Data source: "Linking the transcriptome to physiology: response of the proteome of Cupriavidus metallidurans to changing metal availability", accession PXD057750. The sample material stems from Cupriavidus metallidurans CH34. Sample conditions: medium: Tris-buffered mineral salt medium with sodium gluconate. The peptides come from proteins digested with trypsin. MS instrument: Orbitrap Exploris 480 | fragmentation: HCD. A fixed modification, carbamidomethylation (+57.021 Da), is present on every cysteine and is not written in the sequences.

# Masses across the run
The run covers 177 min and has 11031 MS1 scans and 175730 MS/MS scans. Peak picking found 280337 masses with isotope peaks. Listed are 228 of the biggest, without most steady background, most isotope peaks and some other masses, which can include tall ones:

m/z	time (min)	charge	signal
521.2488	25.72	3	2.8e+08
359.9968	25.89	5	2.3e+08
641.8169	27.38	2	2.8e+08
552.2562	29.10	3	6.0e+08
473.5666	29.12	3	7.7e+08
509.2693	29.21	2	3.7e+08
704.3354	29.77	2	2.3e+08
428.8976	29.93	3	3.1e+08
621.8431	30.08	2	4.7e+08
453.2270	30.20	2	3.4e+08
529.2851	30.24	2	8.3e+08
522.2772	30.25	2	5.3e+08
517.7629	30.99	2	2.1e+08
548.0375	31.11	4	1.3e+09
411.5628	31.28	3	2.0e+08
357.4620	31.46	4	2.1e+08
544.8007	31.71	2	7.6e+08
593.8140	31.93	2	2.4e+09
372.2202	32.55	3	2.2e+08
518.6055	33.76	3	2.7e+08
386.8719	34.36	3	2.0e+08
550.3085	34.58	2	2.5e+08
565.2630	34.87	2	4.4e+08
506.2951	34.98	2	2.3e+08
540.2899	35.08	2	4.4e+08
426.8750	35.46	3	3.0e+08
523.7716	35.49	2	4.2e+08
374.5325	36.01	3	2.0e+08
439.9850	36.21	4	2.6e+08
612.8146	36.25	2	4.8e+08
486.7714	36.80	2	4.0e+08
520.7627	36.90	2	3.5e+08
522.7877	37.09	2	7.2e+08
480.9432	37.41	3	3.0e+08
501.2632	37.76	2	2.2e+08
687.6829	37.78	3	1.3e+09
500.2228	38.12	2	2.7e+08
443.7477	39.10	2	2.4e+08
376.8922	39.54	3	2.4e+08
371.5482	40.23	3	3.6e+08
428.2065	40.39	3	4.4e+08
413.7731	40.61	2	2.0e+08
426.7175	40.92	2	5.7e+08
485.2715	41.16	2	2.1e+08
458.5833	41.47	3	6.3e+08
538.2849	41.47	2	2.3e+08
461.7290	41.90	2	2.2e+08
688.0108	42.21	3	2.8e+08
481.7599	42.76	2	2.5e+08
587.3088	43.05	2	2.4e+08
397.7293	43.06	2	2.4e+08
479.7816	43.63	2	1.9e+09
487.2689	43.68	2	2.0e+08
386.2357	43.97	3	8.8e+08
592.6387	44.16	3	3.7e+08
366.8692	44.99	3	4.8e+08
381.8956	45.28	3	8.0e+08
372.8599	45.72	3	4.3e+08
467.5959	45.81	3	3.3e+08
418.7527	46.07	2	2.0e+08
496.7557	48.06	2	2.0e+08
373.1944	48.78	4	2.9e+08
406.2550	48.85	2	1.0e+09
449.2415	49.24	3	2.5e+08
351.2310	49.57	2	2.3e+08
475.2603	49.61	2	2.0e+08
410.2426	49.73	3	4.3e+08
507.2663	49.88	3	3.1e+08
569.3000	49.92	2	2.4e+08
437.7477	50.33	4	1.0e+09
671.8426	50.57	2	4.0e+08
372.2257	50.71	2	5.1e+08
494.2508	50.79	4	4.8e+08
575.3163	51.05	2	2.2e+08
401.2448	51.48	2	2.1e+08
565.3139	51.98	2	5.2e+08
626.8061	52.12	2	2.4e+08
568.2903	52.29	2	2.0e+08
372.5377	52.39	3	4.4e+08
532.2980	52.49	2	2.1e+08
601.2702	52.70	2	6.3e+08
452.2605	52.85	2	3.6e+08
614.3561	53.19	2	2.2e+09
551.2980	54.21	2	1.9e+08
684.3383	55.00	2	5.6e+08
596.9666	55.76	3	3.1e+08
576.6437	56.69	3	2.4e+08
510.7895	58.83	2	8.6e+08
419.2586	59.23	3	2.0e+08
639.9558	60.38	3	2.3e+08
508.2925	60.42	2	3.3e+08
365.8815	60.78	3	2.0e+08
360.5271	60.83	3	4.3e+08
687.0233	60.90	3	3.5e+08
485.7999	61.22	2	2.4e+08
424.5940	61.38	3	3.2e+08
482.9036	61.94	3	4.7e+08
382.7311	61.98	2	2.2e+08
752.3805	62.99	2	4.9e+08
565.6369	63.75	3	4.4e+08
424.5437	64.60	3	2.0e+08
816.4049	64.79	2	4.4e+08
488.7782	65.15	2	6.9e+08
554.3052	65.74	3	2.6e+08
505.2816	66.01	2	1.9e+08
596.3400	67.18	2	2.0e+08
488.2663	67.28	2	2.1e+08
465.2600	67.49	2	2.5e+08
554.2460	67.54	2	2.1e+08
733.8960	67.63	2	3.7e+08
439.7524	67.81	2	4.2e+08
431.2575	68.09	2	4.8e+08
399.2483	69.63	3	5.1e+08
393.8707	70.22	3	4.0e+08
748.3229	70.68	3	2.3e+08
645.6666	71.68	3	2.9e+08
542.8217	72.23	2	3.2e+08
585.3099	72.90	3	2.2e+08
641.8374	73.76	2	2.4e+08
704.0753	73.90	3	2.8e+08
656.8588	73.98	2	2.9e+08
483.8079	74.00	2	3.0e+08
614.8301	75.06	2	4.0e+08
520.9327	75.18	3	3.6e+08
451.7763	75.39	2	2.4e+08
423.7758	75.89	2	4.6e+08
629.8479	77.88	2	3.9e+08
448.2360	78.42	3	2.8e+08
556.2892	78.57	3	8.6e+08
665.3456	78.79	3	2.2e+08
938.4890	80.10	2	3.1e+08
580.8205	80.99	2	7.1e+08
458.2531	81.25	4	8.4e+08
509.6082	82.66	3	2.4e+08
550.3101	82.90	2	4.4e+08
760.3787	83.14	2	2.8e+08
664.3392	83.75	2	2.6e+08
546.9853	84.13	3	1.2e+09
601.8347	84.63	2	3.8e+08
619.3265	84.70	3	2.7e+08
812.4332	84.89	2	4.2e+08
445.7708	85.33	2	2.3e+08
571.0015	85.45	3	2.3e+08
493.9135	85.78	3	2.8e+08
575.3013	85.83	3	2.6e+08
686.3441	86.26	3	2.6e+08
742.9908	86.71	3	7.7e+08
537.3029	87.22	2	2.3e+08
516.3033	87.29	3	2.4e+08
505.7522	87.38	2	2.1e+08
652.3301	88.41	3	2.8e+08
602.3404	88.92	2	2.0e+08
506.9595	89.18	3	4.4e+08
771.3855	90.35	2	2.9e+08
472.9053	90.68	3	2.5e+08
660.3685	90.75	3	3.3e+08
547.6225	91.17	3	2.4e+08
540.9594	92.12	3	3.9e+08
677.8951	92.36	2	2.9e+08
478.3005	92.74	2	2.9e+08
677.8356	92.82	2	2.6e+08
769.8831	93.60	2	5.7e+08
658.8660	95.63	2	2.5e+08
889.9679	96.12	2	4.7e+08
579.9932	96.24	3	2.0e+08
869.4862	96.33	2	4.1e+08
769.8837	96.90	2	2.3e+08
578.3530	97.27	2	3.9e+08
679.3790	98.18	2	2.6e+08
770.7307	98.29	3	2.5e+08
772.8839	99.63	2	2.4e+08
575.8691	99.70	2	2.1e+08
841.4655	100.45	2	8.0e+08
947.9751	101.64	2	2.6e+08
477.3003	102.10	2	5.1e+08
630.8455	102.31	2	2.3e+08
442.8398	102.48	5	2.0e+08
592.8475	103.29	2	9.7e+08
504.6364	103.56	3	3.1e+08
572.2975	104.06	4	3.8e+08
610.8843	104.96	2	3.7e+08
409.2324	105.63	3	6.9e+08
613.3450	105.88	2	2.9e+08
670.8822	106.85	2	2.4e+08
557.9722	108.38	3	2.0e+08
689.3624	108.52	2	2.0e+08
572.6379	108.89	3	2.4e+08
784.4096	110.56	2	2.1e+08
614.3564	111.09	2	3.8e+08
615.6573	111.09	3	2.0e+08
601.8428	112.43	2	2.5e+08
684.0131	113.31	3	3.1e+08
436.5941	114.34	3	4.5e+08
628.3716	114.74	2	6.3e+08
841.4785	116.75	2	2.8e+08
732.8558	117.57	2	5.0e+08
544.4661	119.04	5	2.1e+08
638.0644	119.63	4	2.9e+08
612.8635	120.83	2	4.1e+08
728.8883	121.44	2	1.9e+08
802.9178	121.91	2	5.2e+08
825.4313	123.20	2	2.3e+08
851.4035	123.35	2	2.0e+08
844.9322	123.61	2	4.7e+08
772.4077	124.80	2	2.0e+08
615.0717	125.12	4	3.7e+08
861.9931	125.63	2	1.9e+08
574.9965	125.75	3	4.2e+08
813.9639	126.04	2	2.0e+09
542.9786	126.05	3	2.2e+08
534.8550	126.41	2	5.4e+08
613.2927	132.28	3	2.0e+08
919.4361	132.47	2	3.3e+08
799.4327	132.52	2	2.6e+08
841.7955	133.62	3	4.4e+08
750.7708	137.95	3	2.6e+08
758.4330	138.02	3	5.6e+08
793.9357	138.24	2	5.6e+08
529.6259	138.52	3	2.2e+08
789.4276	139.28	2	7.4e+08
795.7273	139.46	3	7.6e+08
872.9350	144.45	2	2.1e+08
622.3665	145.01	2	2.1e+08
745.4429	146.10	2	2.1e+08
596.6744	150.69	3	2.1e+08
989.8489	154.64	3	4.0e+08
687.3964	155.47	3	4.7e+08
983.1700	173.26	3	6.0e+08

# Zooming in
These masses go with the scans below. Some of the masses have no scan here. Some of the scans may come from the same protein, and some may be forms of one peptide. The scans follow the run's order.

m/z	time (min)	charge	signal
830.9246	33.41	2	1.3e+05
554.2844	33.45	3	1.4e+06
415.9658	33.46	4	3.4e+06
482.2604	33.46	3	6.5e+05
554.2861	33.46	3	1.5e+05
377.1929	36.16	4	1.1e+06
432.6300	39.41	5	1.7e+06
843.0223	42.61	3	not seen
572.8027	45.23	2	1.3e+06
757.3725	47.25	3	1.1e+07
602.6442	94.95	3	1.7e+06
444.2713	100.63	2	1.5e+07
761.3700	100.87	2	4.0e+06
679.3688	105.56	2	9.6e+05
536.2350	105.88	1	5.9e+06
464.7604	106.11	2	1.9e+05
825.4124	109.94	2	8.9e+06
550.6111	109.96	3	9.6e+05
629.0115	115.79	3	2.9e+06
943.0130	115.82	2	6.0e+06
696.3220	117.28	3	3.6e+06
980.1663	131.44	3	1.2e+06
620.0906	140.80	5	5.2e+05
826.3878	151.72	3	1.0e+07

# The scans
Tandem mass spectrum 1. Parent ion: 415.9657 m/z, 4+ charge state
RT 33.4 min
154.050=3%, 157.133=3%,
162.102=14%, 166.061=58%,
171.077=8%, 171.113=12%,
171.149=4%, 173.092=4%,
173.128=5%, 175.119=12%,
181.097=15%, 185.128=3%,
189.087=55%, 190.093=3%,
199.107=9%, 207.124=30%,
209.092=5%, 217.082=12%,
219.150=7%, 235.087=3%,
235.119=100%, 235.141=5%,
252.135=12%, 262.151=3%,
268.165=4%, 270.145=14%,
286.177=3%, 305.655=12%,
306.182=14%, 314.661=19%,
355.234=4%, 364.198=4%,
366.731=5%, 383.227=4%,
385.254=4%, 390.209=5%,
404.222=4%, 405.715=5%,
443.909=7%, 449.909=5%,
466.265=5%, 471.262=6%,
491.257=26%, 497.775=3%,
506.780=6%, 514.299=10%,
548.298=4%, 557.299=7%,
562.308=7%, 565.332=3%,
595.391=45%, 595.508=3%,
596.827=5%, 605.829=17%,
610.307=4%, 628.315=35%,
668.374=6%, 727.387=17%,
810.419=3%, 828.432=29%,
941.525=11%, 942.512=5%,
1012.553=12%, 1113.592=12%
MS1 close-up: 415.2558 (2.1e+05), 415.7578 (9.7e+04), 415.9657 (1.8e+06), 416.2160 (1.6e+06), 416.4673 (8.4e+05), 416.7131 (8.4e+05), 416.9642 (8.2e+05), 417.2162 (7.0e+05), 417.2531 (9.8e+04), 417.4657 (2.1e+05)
Candidate sequences:
1. DTPHPTALTVHTQSR | 99%
Source protein: Gamma-butyrobetaine hydroxylase-like N-terminal domain-containing protein (Rmet_0370, Q1LRH0)
Peak annotations: y1+ = 175.119 | y2+ = 262.151 | y3+ = 390.209 | y4+ = 491.257 | y5+ = 628.315 | y5++ = 314.661 | y6+ = 727.387 | y6++ = 364.198 | y7+ = 828.432 | y8+ = 941.525 | y8++ = 471.262 | y9+ = 1012.553 | y9++ = 506.780 | y10+ = 1113.592 | y10++ = 557.299 | y11++ = 605.829 | y11+++ = 404.222 | y12+++ = 449.909 | b2+ = 217.082 | y5-H2O+ = 610.307 | y5-H2O++ = 305.655 | y7-H2O+ = 810.419 | y7-H2O++ = 405.715 | y9-H2O++ = 497.775 | y10-H2O++ = 548.298 | y11-H2O++ = 596.827 | a2+ = 189.087 | internal AL-CO = 157.133 | internal TP-CO = 171.113 | internal TA = 173.092 | internal TP-H2O = 181.097 | internal AL = 185.128 | internal TP = 199.107 | internal PH-CO = 207.124 | internal PH = 235.119 | internal PTA-H2O = 252.135 | internal TAL-H2O = 268.165 | internal PTA = 270.145 | internal TAL = 286.177 | internal PTAL = 383.227

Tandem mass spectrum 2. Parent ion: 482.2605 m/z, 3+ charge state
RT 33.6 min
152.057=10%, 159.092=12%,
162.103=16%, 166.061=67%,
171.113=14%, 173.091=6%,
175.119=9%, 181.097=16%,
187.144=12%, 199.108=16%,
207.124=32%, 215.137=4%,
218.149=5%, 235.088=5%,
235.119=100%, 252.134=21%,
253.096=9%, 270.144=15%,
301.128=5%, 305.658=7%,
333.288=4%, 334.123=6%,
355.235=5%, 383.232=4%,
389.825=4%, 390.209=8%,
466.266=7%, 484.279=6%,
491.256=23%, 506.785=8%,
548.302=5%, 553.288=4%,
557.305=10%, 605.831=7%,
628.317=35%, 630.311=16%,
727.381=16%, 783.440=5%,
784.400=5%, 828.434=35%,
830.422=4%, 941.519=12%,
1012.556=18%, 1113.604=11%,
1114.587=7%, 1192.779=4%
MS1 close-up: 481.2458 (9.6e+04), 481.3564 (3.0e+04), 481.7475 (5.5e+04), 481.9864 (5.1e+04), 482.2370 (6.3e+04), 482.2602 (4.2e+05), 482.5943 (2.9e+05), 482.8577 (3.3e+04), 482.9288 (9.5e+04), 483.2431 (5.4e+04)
Compared with scan 1, this peptide measures about 216.07 Da lighter. The two peak together, so the shorter may have broken off the longer in the ion source. The peaks in common include that scan's y6+, y7+, y8+, y9+, y9++, y10+, y10++ and y11++.
Candidate sequences:
1. PHPTALTVHTQSR | 99%
Source protein: Gamma-butyrobetaine hydroxylase-like N-terminal domain-containing protein (Rmet_0370, Q1LRH0)
Peak annotations: y1+ = 175.119 | y3+ = 390.209 | y4+ = 491.256 | y5+ = 628.317 | y6+ = 727.381 | y7+ = 828.434 | y8+ = 941.519 | y9+ = 1012.556 | y9++ = 506.785 | y10+ = 1113.604 | y10++ = 557.305 | y11++ = 605.831 | b2+ = 235.119 | y5-H2O++ = 305.658 | y10-H2O++ = 548.302 | a2+ = 207.124 | internal PT-CO = 171.113 | internal TA = 173.091 | internal PT-H2O = 181.097 | internal LT-CO = 187.144 | internal PT = 199.108 | internal LT = 215.137 | internal PTA-H2O = 252.134 | internal PTA = 270.144 | internal PTAL = 383.232 | internal PTALT = 484.279

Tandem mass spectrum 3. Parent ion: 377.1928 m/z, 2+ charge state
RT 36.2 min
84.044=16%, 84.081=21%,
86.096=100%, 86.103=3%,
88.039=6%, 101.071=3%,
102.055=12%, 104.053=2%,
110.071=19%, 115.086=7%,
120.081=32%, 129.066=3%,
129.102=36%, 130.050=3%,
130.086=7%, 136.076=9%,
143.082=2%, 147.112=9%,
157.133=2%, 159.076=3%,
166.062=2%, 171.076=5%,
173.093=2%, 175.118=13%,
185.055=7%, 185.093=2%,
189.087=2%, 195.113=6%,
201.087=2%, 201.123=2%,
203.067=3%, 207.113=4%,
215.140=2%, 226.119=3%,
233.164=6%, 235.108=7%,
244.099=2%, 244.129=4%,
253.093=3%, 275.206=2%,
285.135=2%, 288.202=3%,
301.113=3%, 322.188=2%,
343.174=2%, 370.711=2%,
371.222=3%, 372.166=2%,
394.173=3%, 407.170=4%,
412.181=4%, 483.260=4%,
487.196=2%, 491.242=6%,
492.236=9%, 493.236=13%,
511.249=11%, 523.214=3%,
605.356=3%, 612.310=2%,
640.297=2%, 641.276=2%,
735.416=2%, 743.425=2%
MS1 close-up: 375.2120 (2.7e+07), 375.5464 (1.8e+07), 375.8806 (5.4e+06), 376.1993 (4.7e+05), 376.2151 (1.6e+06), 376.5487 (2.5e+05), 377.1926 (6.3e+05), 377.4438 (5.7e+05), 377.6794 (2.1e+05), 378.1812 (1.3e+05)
Candidate sequences: unassigned

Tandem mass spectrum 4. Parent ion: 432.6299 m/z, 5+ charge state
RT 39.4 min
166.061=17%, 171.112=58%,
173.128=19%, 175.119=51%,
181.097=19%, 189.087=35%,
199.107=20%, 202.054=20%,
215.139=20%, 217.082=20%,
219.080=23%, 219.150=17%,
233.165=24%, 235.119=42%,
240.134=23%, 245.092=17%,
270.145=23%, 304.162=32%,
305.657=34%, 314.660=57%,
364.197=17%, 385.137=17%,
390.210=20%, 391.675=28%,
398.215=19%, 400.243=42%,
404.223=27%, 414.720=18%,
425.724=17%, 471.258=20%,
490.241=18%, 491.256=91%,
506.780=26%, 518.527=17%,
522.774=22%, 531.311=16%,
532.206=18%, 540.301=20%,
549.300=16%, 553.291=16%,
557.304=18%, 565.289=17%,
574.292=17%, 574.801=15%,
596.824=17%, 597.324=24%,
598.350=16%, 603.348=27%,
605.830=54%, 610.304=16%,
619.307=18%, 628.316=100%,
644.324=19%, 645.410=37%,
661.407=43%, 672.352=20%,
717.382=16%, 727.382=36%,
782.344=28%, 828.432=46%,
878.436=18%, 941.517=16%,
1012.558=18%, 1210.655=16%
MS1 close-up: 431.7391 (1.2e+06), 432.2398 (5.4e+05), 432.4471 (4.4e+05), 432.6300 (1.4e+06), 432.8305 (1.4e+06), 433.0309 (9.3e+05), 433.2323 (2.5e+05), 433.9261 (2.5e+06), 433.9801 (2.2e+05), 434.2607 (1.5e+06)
Relative to scan 1, this peptide measures about 498.28 Da heavier. The peaks in common include that scan's y7+, y8+, y8++, y9+, y9++, y10++, y11++ and y11+++.
Candidate sequences:
1. AGLEKDTPHPTALTVHTQSR | 99%
Source protein: Gamma-butyrobetaine hydroxylase-like N-terminal domain-containing protein (Rmet_0370, Q1LRH0)
Peak annotations: y1+ = 175.119 | y3+ = 390.210 | y4+ = 491.256 | y5+ = 628.316 | y5++ = 314.660 | y6+ = 727.382 | y6++ = 364.197 | y7+ = 828.432 | y7++ = 414.720 | y8+ = 941.517 | y8++ = 471.258 | y9+ = 1012.558 | y9++ = 506.780 | y10++ = 557.304 | y11+ = 1210.655 | y11++ = 605.830 | y11+++ = 404.223 | b11++ = 574.292 | y5-H2O+ = 610.304 | y5-H2O++ = 305.657 | y11-H2O++ = 596.824 | b11-H2O++ = 565.289 | internal GL = 171.112 | internal TP-H2O = 181.097 | internal DT-CO = 189.087 | internal TP = 199.107 | internal LT = 215.139 | internal DT = 217.082 | internal PH = 235.119 | internal PTA = 270.145 | y11-H2O++ 13C = 597.324

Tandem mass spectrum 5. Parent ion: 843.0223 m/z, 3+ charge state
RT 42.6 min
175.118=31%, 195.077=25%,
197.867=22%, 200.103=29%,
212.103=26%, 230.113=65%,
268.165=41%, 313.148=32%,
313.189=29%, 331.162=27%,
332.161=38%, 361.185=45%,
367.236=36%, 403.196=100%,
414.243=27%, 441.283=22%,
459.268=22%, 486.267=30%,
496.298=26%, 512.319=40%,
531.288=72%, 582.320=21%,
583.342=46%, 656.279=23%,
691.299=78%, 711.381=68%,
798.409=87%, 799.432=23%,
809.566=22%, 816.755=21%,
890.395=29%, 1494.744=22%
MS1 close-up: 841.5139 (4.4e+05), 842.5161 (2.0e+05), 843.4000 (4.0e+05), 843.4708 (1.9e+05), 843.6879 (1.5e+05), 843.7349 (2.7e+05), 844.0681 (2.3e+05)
Candidate sequences: unidentified

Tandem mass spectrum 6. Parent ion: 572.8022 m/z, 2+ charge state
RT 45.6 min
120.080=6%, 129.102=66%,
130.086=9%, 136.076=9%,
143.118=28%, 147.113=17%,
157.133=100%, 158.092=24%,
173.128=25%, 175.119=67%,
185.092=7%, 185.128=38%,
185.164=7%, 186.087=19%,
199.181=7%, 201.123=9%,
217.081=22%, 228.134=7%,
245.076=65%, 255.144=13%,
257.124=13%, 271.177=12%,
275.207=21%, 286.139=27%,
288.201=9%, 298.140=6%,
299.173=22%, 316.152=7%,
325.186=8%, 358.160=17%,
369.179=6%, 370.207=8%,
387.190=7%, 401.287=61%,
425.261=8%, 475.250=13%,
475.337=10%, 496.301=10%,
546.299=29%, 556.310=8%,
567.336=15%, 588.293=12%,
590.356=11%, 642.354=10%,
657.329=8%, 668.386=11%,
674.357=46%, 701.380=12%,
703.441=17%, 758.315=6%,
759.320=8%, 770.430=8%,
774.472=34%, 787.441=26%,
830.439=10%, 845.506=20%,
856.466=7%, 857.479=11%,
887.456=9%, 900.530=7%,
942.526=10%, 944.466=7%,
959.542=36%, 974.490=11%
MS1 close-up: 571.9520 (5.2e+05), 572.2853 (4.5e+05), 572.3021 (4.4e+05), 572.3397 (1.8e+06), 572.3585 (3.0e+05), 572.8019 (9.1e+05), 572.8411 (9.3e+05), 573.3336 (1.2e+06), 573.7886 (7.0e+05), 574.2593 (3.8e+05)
Candidate sequences:
1. DELLQAAQTR | 99%
Source protein: Rhodanese-related sulfurtransferase (Rmet_2063, Q1LLN4)
Peak annotations: y1+ = 175.119 | y5+ = 546.299 | y6+ = 674.357 | y7+ = 787.441 | y8+ = 900.530 | b2+ = 245.076 | b3+ = 358.160 | y1-NH3+ = 158.092 | y6-NH3+ = 657.329 | a2+ = 217.081

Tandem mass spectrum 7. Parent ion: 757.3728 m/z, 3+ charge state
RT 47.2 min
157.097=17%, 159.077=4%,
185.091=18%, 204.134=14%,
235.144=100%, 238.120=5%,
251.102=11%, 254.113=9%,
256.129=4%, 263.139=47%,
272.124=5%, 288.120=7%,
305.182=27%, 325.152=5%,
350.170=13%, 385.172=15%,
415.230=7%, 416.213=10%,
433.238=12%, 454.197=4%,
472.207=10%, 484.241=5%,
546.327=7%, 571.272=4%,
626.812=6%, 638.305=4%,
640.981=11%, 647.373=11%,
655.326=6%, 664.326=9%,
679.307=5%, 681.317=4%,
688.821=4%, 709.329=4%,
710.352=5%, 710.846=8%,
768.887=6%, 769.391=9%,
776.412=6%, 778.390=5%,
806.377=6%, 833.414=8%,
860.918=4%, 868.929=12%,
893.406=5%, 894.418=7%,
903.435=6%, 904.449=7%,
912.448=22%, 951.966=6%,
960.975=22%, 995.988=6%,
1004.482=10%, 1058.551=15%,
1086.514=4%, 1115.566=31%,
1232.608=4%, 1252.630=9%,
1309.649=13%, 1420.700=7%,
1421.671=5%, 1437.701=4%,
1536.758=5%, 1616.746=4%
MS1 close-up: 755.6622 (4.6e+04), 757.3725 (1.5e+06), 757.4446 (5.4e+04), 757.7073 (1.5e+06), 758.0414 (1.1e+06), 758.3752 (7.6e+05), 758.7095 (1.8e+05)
Candidate sequences:
1. VYSPSAEVQGHGPGQETLQTGK | 99%
Source protein: Gamma-butyrobetaine hydroxylase-like N-terminal domain-containing protein (Rmet_0370, Q1LRH0)
Peak annotations: y2+ = 204.134 | y3+ = 305.182 | y4+ = 433.238 | y5+ = 546.327 | y6+ = 647.373 | y7+ = 776.412 | y10+ = 1058.551 | y11+ = 1115.566 | y12+ = 1252.630 | y12++ = 626.812 | y13+ = 1309.649 | y13++ = 655.326 | y14+ = 1437.701 | y15+ = 1536.758 | y15++ = 768.887 | y17++ = 868.929 | y18++ = 912.448 | y19++ = 960.975 | y19+++ = 640.981 | y20++ = 1004.482 | b2+ = 263.139 | b3+ = 350.170 | b8+ = 833.414 | y4-H2O+ = 415.230 | y4-NH3+ = 416.213 | y14-NH3+ = 1420.700 | y14-H2O++ = 710.352 | y14-NH3++ = 710.846 | y18-H2O++ = 903.435 | y19-H2O++ = 951.966 | y20-NH3++ = 995.988 | a2+ = 235.144 | internal SP-CO = 157.097 | internal SA = 159.077 | internal SP = 185.091 | internal PSA-H2O = 238.120 | internal YS = 251.102 | internal SPS-H2O = 254.113 | internal PSA = 256.129 | internal SPS = 272.124 | internal SAE = 288.120 | internal PSAE = 385.172 | internal PSAEV = 484.241 | y15++ 13C = 769.391

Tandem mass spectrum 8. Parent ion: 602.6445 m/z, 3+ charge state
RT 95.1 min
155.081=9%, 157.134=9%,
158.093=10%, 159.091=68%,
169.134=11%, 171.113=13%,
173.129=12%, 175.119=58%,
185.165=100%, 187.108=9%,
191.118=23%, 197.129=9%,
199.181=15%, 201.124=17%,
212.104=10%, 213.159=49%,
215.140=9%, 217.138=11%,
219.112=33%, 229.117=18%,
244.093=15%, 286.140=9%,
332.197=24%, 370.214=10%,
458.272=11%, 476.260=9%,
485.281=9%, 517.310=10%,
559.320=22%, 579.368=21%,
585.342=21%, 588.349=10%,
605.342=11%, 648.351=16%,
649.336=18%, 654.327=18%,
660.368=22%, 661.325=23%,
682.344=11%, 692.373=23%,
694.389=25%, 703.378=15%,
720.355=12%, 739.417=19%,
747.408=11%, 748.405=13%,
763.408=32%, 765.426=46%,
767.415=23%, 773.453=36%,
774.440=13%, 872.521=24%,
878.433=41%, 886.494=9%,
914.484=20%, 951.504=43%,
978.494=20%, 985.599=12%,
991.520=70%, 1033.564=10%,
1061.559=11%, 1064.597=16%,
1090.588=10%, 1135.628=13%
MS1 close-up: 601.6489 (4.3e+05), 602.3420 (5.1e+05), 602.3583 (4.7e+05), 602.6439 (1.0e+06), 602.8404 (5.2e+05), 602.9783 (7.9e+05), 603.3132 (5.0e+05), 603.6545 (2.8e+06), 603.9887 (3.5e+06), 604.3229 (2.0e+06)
Candidate sequences:
1. LGDQQEALWADYLKR | 99%
Source protein: Gamma-butyrobetaine hydroxylase-like N-terminal domain-containing protein (Rmet_0370, Q1LRH0)
Peak annotations: y1+ = 175.119 | y4+ = 579.368 | y5+ = 694.389 | y6+ = 765.426 | y7+ = 951.504 | y7++ = 476.260 | y8+ = 1064.597 | y9+ = 1135.628 | b2+ = 171.113 | b3+ = 286.140 | y1-NH3+ = 158.093 | y6-H2O+ = 747.408 | y6-NH3+ = 748.405 | imm. W = 159.091
Likely co-fragmented peptide: IVLDASFSPVR, charge 2, m/z 602.34; its peaks: b2+ = 213.159 | y4+ = 458.272 | y5+ = 605.342 | y6+ = 692.373 | y7+ = 763.408 | y8+ = 878.433 | y9+ = 991.520 | y10+ = 1090.588

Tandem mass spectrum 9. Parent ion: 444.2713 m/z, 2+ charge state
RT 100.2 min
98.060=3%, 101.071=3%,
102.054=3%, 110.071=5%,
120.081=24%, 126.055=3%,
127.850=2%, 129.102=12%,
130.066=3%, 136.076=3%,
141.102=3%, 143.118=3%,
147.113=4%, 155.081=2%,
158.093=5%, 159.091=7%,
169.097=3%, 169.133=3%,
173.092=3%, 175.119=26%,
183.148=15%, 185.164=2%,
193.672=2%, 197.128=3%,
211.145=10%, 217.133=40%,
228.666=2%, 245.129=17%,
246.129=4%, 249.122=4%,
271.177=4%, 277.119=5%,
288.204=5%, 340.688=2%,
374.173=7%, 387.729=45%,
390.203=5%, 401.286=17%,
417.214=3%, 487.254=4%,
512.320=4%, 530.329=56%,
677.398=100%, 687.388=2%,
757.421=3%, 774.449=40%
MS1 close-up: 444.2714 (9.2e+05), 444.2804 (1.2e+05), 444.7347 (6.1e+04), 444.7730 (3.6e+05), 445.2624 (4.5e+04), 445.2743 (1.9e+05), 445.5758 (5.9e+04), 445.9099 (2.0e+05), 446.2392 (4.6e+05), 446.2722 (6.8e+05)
Candidate sequences:
1. LPFELLR | 99%
Source protein: Gamma-butyrobetaine hydroxylase-like N-terminal domain-containing protein (Rmet_0370, Q1LRH0)
Peak annotations: y1+ = 175.119 | y2+ = 288.204 | y3+ = 401.286 | y4+ = 530.329 | y5+ = 677.398 | y6+ = 774.449 | y6++ = 387.729 | b2+ = 211.145 | b4+ = 487.254 | y1-NH3+ = 158.093 | y2-NH3+ = 271.177 | y4-H2O+ = 512.320 | y6-NH3+ = 757.421 | a2+ = 183.148 | internal PF-CO = 217.133 | internal PF = 245.129 | internal FE-CO = 249.122 | internal FE = 277.119 | internal PFE = 374.173 | internal FEL = 390.203 | imm. E = 102.054 | imm. F = 120.081

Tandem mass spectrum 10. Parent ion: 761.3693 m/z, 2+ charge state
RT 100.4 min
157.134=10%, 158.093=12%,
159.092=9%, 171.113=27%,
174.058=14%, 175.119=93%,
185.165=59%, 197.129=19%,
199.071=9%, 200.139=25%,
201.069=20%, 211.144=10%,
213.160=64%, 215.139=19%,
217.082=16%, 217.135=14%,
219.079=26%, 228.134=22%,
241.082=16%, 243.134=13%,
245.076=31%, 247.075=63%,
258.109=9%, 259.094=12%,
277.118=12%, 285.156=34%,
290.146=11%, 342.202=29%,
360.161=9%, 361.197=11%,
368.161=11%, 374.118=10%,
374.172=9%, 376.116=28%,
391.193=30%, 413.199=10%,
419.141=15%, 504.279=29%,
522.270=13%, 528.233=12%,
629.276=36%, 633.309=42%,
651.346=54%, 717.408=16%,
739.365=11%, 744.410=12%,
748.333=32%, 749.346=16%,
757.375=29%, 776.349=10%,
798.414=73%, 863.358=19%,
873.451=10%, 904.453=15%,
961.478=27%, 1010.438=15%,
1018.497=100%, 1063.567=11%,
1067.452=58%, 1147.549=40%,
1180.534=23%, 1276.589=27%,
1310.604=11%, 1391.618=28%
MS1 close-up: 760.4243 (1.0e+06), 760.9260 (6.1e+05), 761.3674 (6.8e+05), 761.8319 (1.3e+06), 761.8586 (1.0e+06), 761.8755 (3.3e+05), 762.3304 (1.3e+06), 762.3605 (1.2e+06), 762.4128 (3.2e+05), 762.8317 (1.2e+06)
Candidate sequences:
1. VLEIGFDN[Deamidated]GNTWR | 99%
Source protein: Gamma-butyrobetaine hydroxylase-like N-terminal domain-containing protein (Rmet_0370, Q1LRH0)
Peak annotations: y1+ = 175.119 | y2+ = 361.197 | y5+ = 633.309 | y6+ = 748.333 | y7+ = 863.358 | y8+ = 1010.438 | y9+ = 1067.452 | y10+ = 1180.534 | b2+ = 213.160 | b3+ = 342.202 | y1-NH3+ = 158.093 | a2+ = 185.165 | imm. W = 159.092

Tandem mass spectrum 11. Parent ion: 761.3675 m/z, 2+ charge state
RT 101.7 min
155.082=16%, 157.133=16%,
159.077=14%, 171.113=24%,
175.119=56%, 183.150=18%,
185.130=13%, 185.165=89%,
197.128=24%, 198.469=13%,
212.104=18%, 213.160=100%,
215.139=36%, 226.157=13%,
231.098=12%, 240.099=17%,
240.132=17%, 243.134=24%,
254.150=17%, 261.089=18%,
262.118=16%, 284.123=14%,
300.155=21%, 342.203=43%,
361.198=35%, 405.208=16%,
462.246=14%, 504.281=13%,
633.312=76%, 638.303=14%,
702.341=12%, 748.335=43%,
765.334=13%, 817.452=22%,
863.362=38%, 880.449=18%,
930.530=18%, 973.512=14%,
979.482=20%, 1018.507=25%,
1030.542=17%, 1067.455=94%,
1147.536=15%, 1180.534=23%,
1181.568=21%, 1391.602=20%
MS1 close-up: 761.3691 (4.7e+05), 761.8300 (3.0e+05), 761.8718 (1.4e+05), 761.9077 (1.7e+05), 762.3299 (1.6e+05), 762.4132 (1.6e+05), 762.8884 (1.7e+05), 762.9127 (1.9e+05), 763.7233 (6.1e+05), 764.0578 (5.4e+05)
Same precursor as scan 10. Shared peaks include scan 10's b3+, y1+, y2+, y5+, y6+, y7+, y9+ and y10+.
Candidate sequences:
1. VLEIGFDN[Deamidated]GNTWR | 98%
Source protein: Gamma-butyrobetaine hydroxylase-like N-terminal domain-containing protein (Rmet_0370, Q1LRH0)
Peak annotations: y1+ = 175.119 | y2+ = 361.198 | y3+ = 462.246 | y5+ = 633.312 | y6+ = 748.335 | y7+ = 863.362 | y9+ = 1067.455 | y10+ = 1180.534 | b2+ = 213.160 | b3+ = 342.203 | a2+ = 185.165 | internal IG = 171.113 | internal LE-CO = 215.139 | internal LE = 243.134 | internal EIG = 300.155

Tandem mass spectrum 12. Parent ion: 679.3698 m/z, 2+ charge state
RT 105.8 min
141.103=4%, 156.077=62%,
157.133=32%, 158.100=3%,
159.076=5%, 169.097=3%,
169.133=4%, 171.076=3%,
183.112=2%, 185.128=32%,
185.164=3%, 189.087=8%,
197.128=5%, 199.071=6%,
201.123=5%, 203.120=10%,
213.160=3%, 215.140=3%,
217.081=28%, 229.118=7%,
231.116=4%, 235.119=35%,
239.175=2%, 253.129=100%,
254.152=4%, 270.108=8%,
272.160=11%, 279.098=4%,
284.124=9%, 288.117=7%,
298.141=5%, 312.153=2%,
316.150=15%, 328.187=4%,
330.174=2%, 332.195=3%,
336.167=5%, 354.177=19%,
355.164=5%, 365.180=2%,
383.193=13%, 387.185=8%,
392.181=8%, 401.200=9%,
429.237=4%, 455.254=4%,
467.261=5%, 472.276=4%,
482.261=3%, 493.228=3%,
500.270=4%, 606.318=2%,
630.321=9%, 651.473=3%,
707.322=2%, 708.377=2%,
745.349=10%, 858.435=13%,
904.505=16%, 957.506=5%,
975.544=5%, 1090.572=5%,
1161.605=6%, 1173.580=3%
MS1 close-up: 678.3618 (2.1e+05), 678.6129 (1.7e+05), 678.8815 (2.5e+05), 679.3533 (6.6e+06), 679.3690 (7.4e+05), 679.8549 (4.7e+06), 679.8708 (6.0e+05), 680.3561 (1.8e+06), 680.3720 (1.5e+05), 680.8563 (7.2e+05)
Candidate sequences:
1. VPADAPVLFLCR | 90%
Source protein: Rhodanese-related sulfurtransferase (Rmet_2063, Q1LLN4)
Peak annotations: y7+ = 904.505 | y8+ = 975.544 | y9+ = 1090.572 | y10+ = 1161.605 | b2+ = 197.128 | b4+ = 383.193 | b4-H2O+ = 365.180 | a2+ = 169.133

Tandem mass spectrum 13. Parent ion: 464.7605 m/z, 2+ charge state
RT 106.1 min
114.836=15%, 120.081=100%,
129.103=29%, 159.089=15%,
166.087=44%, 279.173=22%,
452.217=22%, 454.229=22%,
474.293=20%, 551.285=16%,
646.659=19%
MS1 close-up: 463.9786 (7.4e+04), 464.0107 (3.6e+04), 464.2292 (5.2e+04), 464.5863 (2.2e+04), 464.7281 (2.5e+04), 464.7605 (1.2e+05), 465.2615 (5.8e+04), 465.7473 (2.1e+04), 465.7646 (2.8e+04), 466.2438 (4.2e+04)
Candidate sequences:
1. VPADAPVLF | 99%
Source protein: Rhodanese-related sulfurtransferase (Rmet_2063, Q1LLN4)
Peak annotations: y1+ = 166.087 | y2+ = 279.173 | b5+ = 454.229 | b6+ = 551.285 | internal PADAP = 452.217 | imm. F = 120.081

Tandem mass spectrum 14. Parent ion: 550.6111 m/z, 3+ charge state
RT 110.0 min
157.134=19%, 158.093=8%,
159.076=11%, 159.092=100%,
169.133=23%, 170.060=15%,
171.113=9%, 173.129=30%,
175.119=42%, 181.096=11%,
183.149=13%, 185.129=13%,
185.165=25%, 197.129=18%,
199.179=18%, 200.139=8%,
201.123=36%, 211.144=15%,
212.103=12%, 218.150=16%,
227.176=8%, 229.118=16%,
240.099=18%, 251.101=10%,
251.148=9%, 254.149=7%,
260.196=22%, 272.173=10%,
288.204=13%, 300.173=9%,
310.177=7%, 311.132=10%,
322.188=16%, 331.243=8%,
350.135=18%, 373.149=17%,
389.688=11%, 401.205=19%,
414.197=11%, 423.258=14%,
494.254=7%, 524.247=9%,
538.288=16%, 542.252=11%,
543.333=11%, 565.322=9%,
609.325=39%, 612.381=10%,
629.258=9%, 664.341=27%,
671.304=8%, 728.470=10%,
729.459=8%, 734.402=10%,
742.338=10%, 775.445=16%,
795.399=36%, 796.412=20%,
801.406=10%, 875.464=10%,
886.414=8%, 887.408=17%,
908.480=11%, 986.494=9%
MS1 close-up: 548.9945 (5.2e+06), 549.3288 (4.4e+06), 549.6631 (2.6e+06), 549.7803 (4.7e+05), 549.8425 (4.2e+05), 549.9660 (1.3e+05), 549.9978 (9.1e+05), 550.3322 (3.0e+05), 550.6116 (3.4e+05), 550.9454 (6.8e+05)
Against scan 8, this peptide measures about 156.10 Da lighter. Shared peaks include scan 8's b2+. Shifted by that mass: that scan's y4+ to 423.258 (y3+ here), y5+ to 538.288 (y4+ here), y6+ to 609.325 (y5+ here), y7+ to 795.399 (y6+ here), y8+ to 908.480 (y7+ here).
Candidate sequences:
1. LGDQQEALWADYLK | 99%
Source protein: Gamma-butyrobetaine hydroxylase-like N-terminal domain-containing protein (Rmet_0370, Q1LRH0)
Peak annotations: y2+ = 260.196 | y3+ = 423.258 | y4+ = 538.288 | y5+ = 609.325 | y6+ = 795.399 | y7+ = 908.480 | b2+ = 171.113 | b4+ = 414.197 | b5+ = 542.252 | b6+ = 671.304 | b7+ = 742.338 | y6-NH3++ = 389.688 | b5-H2O+ = 524.247 | internal ADY = 350.135 | internal WAD = 373.149 | imm. W = 159.092

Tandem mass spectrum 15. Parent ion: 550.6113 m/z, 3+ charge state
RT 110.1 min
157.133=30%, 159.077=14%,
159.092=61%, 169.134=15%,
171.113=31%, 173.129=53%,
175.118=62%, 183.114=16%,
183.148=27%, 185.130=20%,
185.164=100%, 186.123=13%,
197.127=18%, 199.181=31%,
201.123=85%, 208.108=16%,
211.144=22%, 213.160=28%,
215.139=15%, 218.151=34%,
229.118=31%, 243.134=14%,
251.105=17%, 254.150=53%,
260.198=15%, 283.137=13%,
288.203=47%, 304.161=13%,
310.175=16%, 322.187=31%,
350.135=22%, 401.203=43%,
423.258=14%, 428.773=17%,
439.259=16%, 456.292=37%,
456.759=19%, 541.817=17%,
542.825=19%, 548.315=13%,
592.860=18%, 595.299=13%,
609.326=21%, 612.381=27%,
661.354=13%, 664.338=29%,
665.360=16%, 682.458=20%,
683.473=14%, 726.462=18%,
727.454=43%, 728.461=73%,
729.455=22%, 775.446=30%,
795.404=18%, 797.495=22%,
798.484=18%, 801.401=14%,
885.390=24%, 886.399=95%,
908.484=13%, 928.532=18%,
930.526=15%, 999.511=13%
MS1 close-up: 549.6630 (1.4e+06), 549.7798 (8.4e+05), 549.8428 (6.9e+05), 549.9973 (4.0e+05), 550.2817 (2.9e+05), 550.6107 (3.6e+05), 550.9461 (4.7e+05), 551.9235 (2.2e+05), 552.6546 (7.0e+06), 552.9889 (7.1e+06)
Same precursor as scan 14 and at about the same time. The peaks in common include that scan's b2+, y2+, y3+, y5+, y6+ and y7+.
Candidate sequences:
1. LGDQQEALWADYLK | 90%
Source protein: Gamma-butyrobetaine hydroxylase-like N-terminal domain-containing protein (Rmet_0370, Q1LRH0)
Peak annotations: y2+ = 260.198 | y3+ = 423.258 | y5+ = 609.326 | y6+ = 795.404 | y7+ = 908.484 | b2+ = 171.113 | imm. W = 159.092

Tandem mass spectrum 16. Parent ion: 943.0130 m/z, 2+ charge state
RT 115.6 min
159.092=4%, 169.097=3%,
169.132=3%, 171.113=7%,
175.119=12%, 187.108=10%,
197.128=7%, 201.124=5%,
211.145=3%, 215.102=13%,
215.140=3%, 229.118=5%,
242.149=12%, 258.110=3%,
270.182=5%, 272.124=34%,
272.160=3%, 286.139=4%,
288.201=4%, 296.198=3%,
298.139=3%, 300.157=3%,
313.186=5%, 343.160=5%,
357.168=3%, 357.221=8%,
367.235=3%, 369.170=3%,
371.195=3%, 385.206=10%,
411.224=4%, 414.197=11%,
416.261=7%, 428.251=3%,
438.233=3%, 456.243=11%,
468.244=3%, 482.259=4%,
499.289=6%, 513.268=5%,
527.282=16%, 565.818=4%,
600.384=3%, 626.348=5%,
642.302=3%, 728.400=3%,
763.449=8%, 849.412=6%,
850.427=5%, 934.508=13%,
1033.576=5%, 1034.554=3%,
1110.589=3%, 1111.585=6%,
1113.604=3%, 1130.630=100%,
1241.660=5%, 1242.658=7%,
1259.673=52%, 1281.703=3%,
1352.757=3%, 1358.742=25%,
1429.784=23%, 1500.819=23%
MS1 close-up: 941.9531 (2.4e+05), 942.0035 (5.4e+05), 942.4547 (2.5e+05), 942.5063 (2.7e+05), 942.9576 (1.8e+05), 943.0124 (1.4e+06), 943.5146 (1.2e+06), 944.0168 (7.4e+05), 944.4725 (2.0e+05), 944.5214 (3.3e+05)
Candidate sequences:
1. DVGIAAVEPVGNYAIQIR | 99%
Source protein: Gamma-butyrobetaine hydroxylase-like N-terminal domain-containing protein (Rmet_0370, Q1LRH0)
Peak annotations: y1+ = 175.119 | y2+ = 288.201 | y3+ = 416.261 | y5+ = 600.384 | y6+ = 763.449 | y8+ = 934.508 | y9+ = 1033.576 | y10+ = 1130.630 | y10++ = 565.818 | y11+ = 1259.673 | y12+ = 1358.742 | y13+ = 1429.784 | y14+ = 1500.819 | b2+ = 215.102 | b3+ = 272.124 | b4+ = 385.206 | b5+ = 456.243 | b6+ = 527.282 | b7+ = 626.348 | y10-NH3+ = 1113.604 | y11-H2O+ = 1241.660 | b5-H2O+ = 438.233 | a2+ = 187.108 | a5+ = 428.251 | a6+ = 499.289 | internal PV-CO = 169.132 | internal GI = 171.113 | internal PV = 197.128 | internal VE-CO = 201.124 | internal VE = 229.118 | internal IQ = 242.149 | internal VGI = 270.182 | internal AVE = 300.157 | internal AIQ = 313.186 | internal AAVE = 371.195 | y11-H2O+ 13C = 1242.658

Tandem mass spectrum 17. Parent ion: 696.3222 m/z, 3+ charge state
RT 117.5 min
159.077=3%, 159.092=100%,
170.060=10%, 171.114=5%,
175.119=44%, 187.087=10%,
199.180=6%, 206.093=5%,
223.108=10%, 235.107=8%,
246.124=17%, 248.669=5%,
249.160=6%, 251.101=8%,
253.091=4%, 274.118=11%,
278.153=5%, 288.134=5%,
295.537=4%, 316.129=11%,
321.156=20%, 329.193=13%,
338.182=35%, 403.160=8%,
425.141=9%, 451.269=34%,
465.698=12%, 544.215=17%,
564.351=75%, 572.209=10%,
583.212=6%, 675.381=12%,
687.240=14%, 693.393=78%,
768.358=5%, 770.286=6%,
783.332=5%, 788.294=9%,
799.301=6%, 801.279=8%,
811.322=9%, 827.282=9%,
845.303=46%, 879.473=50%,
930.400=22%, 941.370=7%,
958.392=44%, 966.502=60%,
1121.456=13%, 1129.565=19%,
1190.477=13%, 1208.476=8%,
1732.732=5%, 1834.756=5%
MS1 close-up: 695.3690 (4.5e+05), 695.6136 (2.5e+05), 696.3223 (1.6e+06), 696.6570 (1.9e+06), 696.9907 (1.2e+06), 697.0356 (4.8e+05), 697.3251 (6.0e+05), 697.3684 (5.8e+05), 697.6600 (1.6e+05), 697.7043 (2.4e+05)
Candidate sequences:
1. FDDGHDTGIYSWELLYR | 99%
Source protein: Gamma-butyrobetaine hydroxylase-like N-terminal domain-containing protein (Rmet_0370, Q1LRH0)
Peak annotations: y1+ = 175.119 | y2+ = 338.182 | y3+ = 451.269 | y4+ = 564.351 | y5+ = 693.393 | y6+ = 879.473 | y7+ = 966.502 | y8+ = 1129.565 | b5+ = 572.209 | b6+ = 687.240 | b7+ = 788.294 | b8+ = 845.303 | b9+ = 958.392 | b10+ = 1121.456 | b11+ = 1208.476 | y2-NH3+ = 321.156 | y5-H2O+ = 675.381 | b11-H2O+ = 1190.477 | a2+ = 235.107 | a5+ = 544.215 | a9+ = 930.400 | internal TG = 159.077 | internal GI = 171.114 | internal YS-CO = 223.108 | internal SW-CO = 246.124 | internal YS = 251.101 | internal HD = 253.091 | internal SW = 274.118 | internal WE-CO = 288.134 | internal WE = 316.129 | internal SWE = 403.160 | internal DDGH = 425.141 | imm. W = 159.092

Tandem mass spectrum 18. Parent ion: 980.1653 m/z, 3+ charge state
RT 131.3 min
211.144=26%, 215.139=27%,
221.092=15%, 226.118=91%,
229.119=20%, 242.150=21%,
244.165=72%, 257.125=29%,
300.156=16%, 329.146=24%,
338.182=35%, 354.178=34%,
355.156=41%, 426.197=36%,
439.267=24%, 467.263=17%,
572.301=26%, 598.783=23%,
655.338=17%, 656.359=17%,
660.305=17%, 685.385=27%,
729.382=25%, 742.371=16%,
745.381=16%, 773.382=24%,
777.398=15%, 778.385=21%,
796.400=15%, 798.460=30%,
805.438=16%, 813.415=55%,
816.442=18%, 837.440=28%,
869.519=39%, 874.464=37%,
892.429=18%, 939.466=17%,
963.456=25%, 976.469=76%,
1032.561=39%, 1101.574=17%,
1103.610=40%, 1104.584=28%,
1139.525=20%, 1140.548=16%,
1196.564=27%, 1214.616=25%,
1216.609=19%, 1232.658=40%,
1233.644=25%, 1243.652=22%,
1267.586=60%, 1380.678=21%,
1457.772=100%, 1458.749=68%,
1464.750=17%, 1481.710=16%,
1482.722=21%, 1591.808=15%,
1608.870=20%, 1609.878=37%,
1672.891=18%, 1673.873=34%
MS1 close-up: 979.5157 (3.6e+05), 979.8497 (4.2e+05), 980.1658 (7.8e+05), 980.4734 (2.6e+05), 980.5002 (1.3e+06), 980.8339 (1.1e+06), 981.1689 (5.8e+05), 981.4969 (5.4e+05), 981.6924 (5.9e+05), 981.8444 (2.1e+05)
Candidate sequences:
1. KQQDELAYYGALTPQEAYALLQAEPK | 99%
Source protein: Rhodanese-related sulfurtransferase (Rmet_2063, Q1LLN4)
Peak annotations: y2+ = 244.165 | y5+ = 572.301 | y6+ = 685.385 | y7+ = 798.460 | y8+ = 869.519 | y9+ = 1032.561 | y10+ = 1103.610 | y11+ = 1232.658 | y13+ = 1457.772 | y13++ = 729.382 | b6+ = 742.371 | b7+ = 813.415 | b8+ = 976.469 | b9+ = 1139.525 | b10+ = 1196.564 | b10++ = 598.783 | b11+ = 1267.586 | b12+ = 1380.678 | b13+ = 1481.710 | internal GAL = 242.150 | internal QEA = 329.146 | internal PQEA = 426.197 | b13+ 13C = 1482.722

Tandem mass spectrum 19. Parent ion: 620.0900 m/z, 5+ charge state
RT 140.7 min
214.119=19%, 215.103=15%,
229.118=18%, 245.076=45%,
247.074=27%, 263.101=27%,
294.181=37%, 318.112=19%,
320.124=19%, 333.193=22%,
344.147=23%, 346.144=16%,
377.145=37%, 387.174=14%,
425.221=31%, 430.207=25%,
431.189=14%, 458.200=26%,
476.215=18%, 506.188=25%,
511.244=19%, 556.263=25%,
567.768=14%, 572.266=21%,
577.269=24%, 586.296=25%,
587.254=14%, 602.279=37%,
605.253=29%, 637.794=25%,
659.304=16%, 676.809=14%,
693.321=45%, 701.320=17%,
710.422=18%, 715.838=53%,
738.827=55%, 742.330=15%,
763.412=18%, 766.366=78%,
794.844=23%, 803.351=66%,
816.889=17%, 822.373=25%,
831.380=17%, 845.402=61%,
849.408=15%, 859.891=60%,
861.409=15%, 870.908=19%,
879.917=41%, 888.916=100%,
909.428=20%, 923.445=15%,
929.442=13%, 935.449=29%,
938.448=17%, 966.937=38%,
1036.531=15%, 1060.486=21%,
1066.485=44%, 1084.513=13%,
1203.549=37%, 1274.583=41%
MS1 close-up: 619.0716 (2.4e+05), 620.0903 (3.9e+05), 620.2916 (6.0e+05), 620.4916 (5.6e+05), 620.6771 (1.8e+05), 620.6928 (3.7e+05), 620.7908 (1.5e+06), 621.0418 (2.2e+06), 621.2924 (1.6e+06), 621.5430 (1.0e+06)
Candidate sequences:
1. VATEN[Deamidated]GYLLAMDVLEGFEGNRDDHHHR | 90%
Source protein: Rhodanese-related sulfurtransferase (Rmet_2063, Q1LLN4)
Peak annotations: y4+ = 586.296 | y5+ = 701.320 | y9++ = 572.266 | y12++ = 738.827 | y13++ = 803.351 | y14++ = 859.891 | y15++ = 909.428 | y16++ = 966.937 | b8+ = 849.408 | y13-NH3++ = 794.844 | b8-H2O+ = 831.380

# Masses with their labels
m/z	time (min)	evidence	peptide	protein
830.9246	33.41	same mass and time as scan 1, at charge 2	DTPHPTALTVHTQSR	Gamma-butyrobetaine hydroxylase-like N-terminal domain-containing protein (Q1LRH0)
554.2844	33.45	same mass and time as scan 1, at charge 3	DTPHPTALTVHTQSR	Gamma-butyrobetaine hydroxylase-like N-terminal domain-containing protein (Q1LRH0)
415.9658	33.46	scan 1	DTPHPTALTVHTQSR	Gamma-butyrobetaine hydroxylase-like N-terminal domain-containing protein (Q1LRH0)
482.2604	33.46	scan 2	PHPTALTVHTQSR	Gamma-butyrobetaine hydroxylase-like N-terminal domain-containing protein (Q1LRH0)
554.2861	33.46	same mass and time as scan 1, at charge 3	DTPHPTALTVHTQSR	Gamma-butyrobetaine hydroxylase-like N-terminal domain-containing protein (Q1LRH0)
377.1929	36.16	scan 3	unlabelled	-
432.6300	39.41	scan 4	AGLEKDTPHPTALTVHTQSR	Gamma-butyrobetaine hydroxylase-like N-terminal domain-containing protein (Q1LRH0)
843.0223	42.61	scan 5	unlabelled	-
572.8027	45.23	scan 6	DELLQAAQTR	Rhodanese-related sulfurtransferase (Q1LLN4)
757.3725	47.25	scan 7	VYSPSAEVQGHGPGQETLQTGK	Gamma-butyrobetaine hydroxylase-like N-terminal domain-containing protein (Q1LRH0)
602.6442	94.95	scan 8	LGDQQEALWADYLKR	Gamma-butyrobetaine hydroxylase-like N-terminal domain-containing protein (Q1LRH0)
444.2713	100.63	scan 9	LPFELLR	Gamma-butyrobetaine hydroxylase-like N-terminal domain-containing protein (Q1LRH0)
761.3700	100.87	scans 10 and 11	VLEIGFDN[Deamidated]GNTWR	Gamma-butyrobetaine hydroxylase-like N-terminal domain-containing protein (Q1LRH0)
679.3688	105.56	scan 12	VPADAPVLFLCR	Rhodanese-related sulfurtransferase (Q1LLN4)
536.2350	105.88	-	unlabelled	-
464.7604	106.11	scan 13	VPADAPVLF	Rhodanese-related sulfurtransferase (Q1LLN4)
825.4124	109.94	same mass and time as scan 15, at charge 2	LGDQQEALWADYLK	Gamma-butyrobetaine hydroxylase-like N-terminal domain-containing protein (Q1LRH0)
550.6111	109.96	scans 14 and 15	LGDQQEALWADYLK	Gamma-butyrobetaine hydroxylase-like N-terminal domain-containing protein (Q1LRH0)
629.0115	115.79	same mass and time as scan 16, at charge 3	DVGIAAVEPVGNYAIQIR	Gamma-butyrobetaine hydroxylase-like N-terminal domain-containing protein (Q1LRH0)
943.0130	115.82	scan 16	DVGIAAVEPVGNYAIQIR	Gamma-butyrobetaine hydroxylase-like N-terminal domain-containing protein (Q1LRH0)
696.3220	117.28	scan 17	FDDGHDTGIYSWELLYR	Gamma-butyrobetaine hydroxylase-like N-terminal domain-containing protein (Q1LRH0)
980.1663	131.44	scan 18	KQQDELAYYGALTPQEAYALLQAEPK	Rhodanese-related sulfurtransferase (Q1LLN4)
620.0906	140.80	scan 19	VATEN[Deamidated]GYLLAMDVLEGFEGNRDDHHHR	Rhodanese-related sulfurtransferase (Q1LLN4)
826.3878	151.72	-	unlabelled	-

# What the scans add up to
- Scans 1, 2, 4, 7, 8, 9, 10, 11, 14, 15, 16 and 17: 10 peptides of Gamma-butyrobetaine hydroxylase-like N-terminal domain-containing protein (Rmet_0370, Q1LRH0). These scans cover residues 2-63 and 65-114 of its 138 residues.
- Scans 6, 12, 13, 18 and 19: 5 peptides of Rhodanese-related sulfurtransferase (Rmet_2063, Q1LLN4). These scans cover residues 5-40, 90-101 and 112-138 of its 154 residues.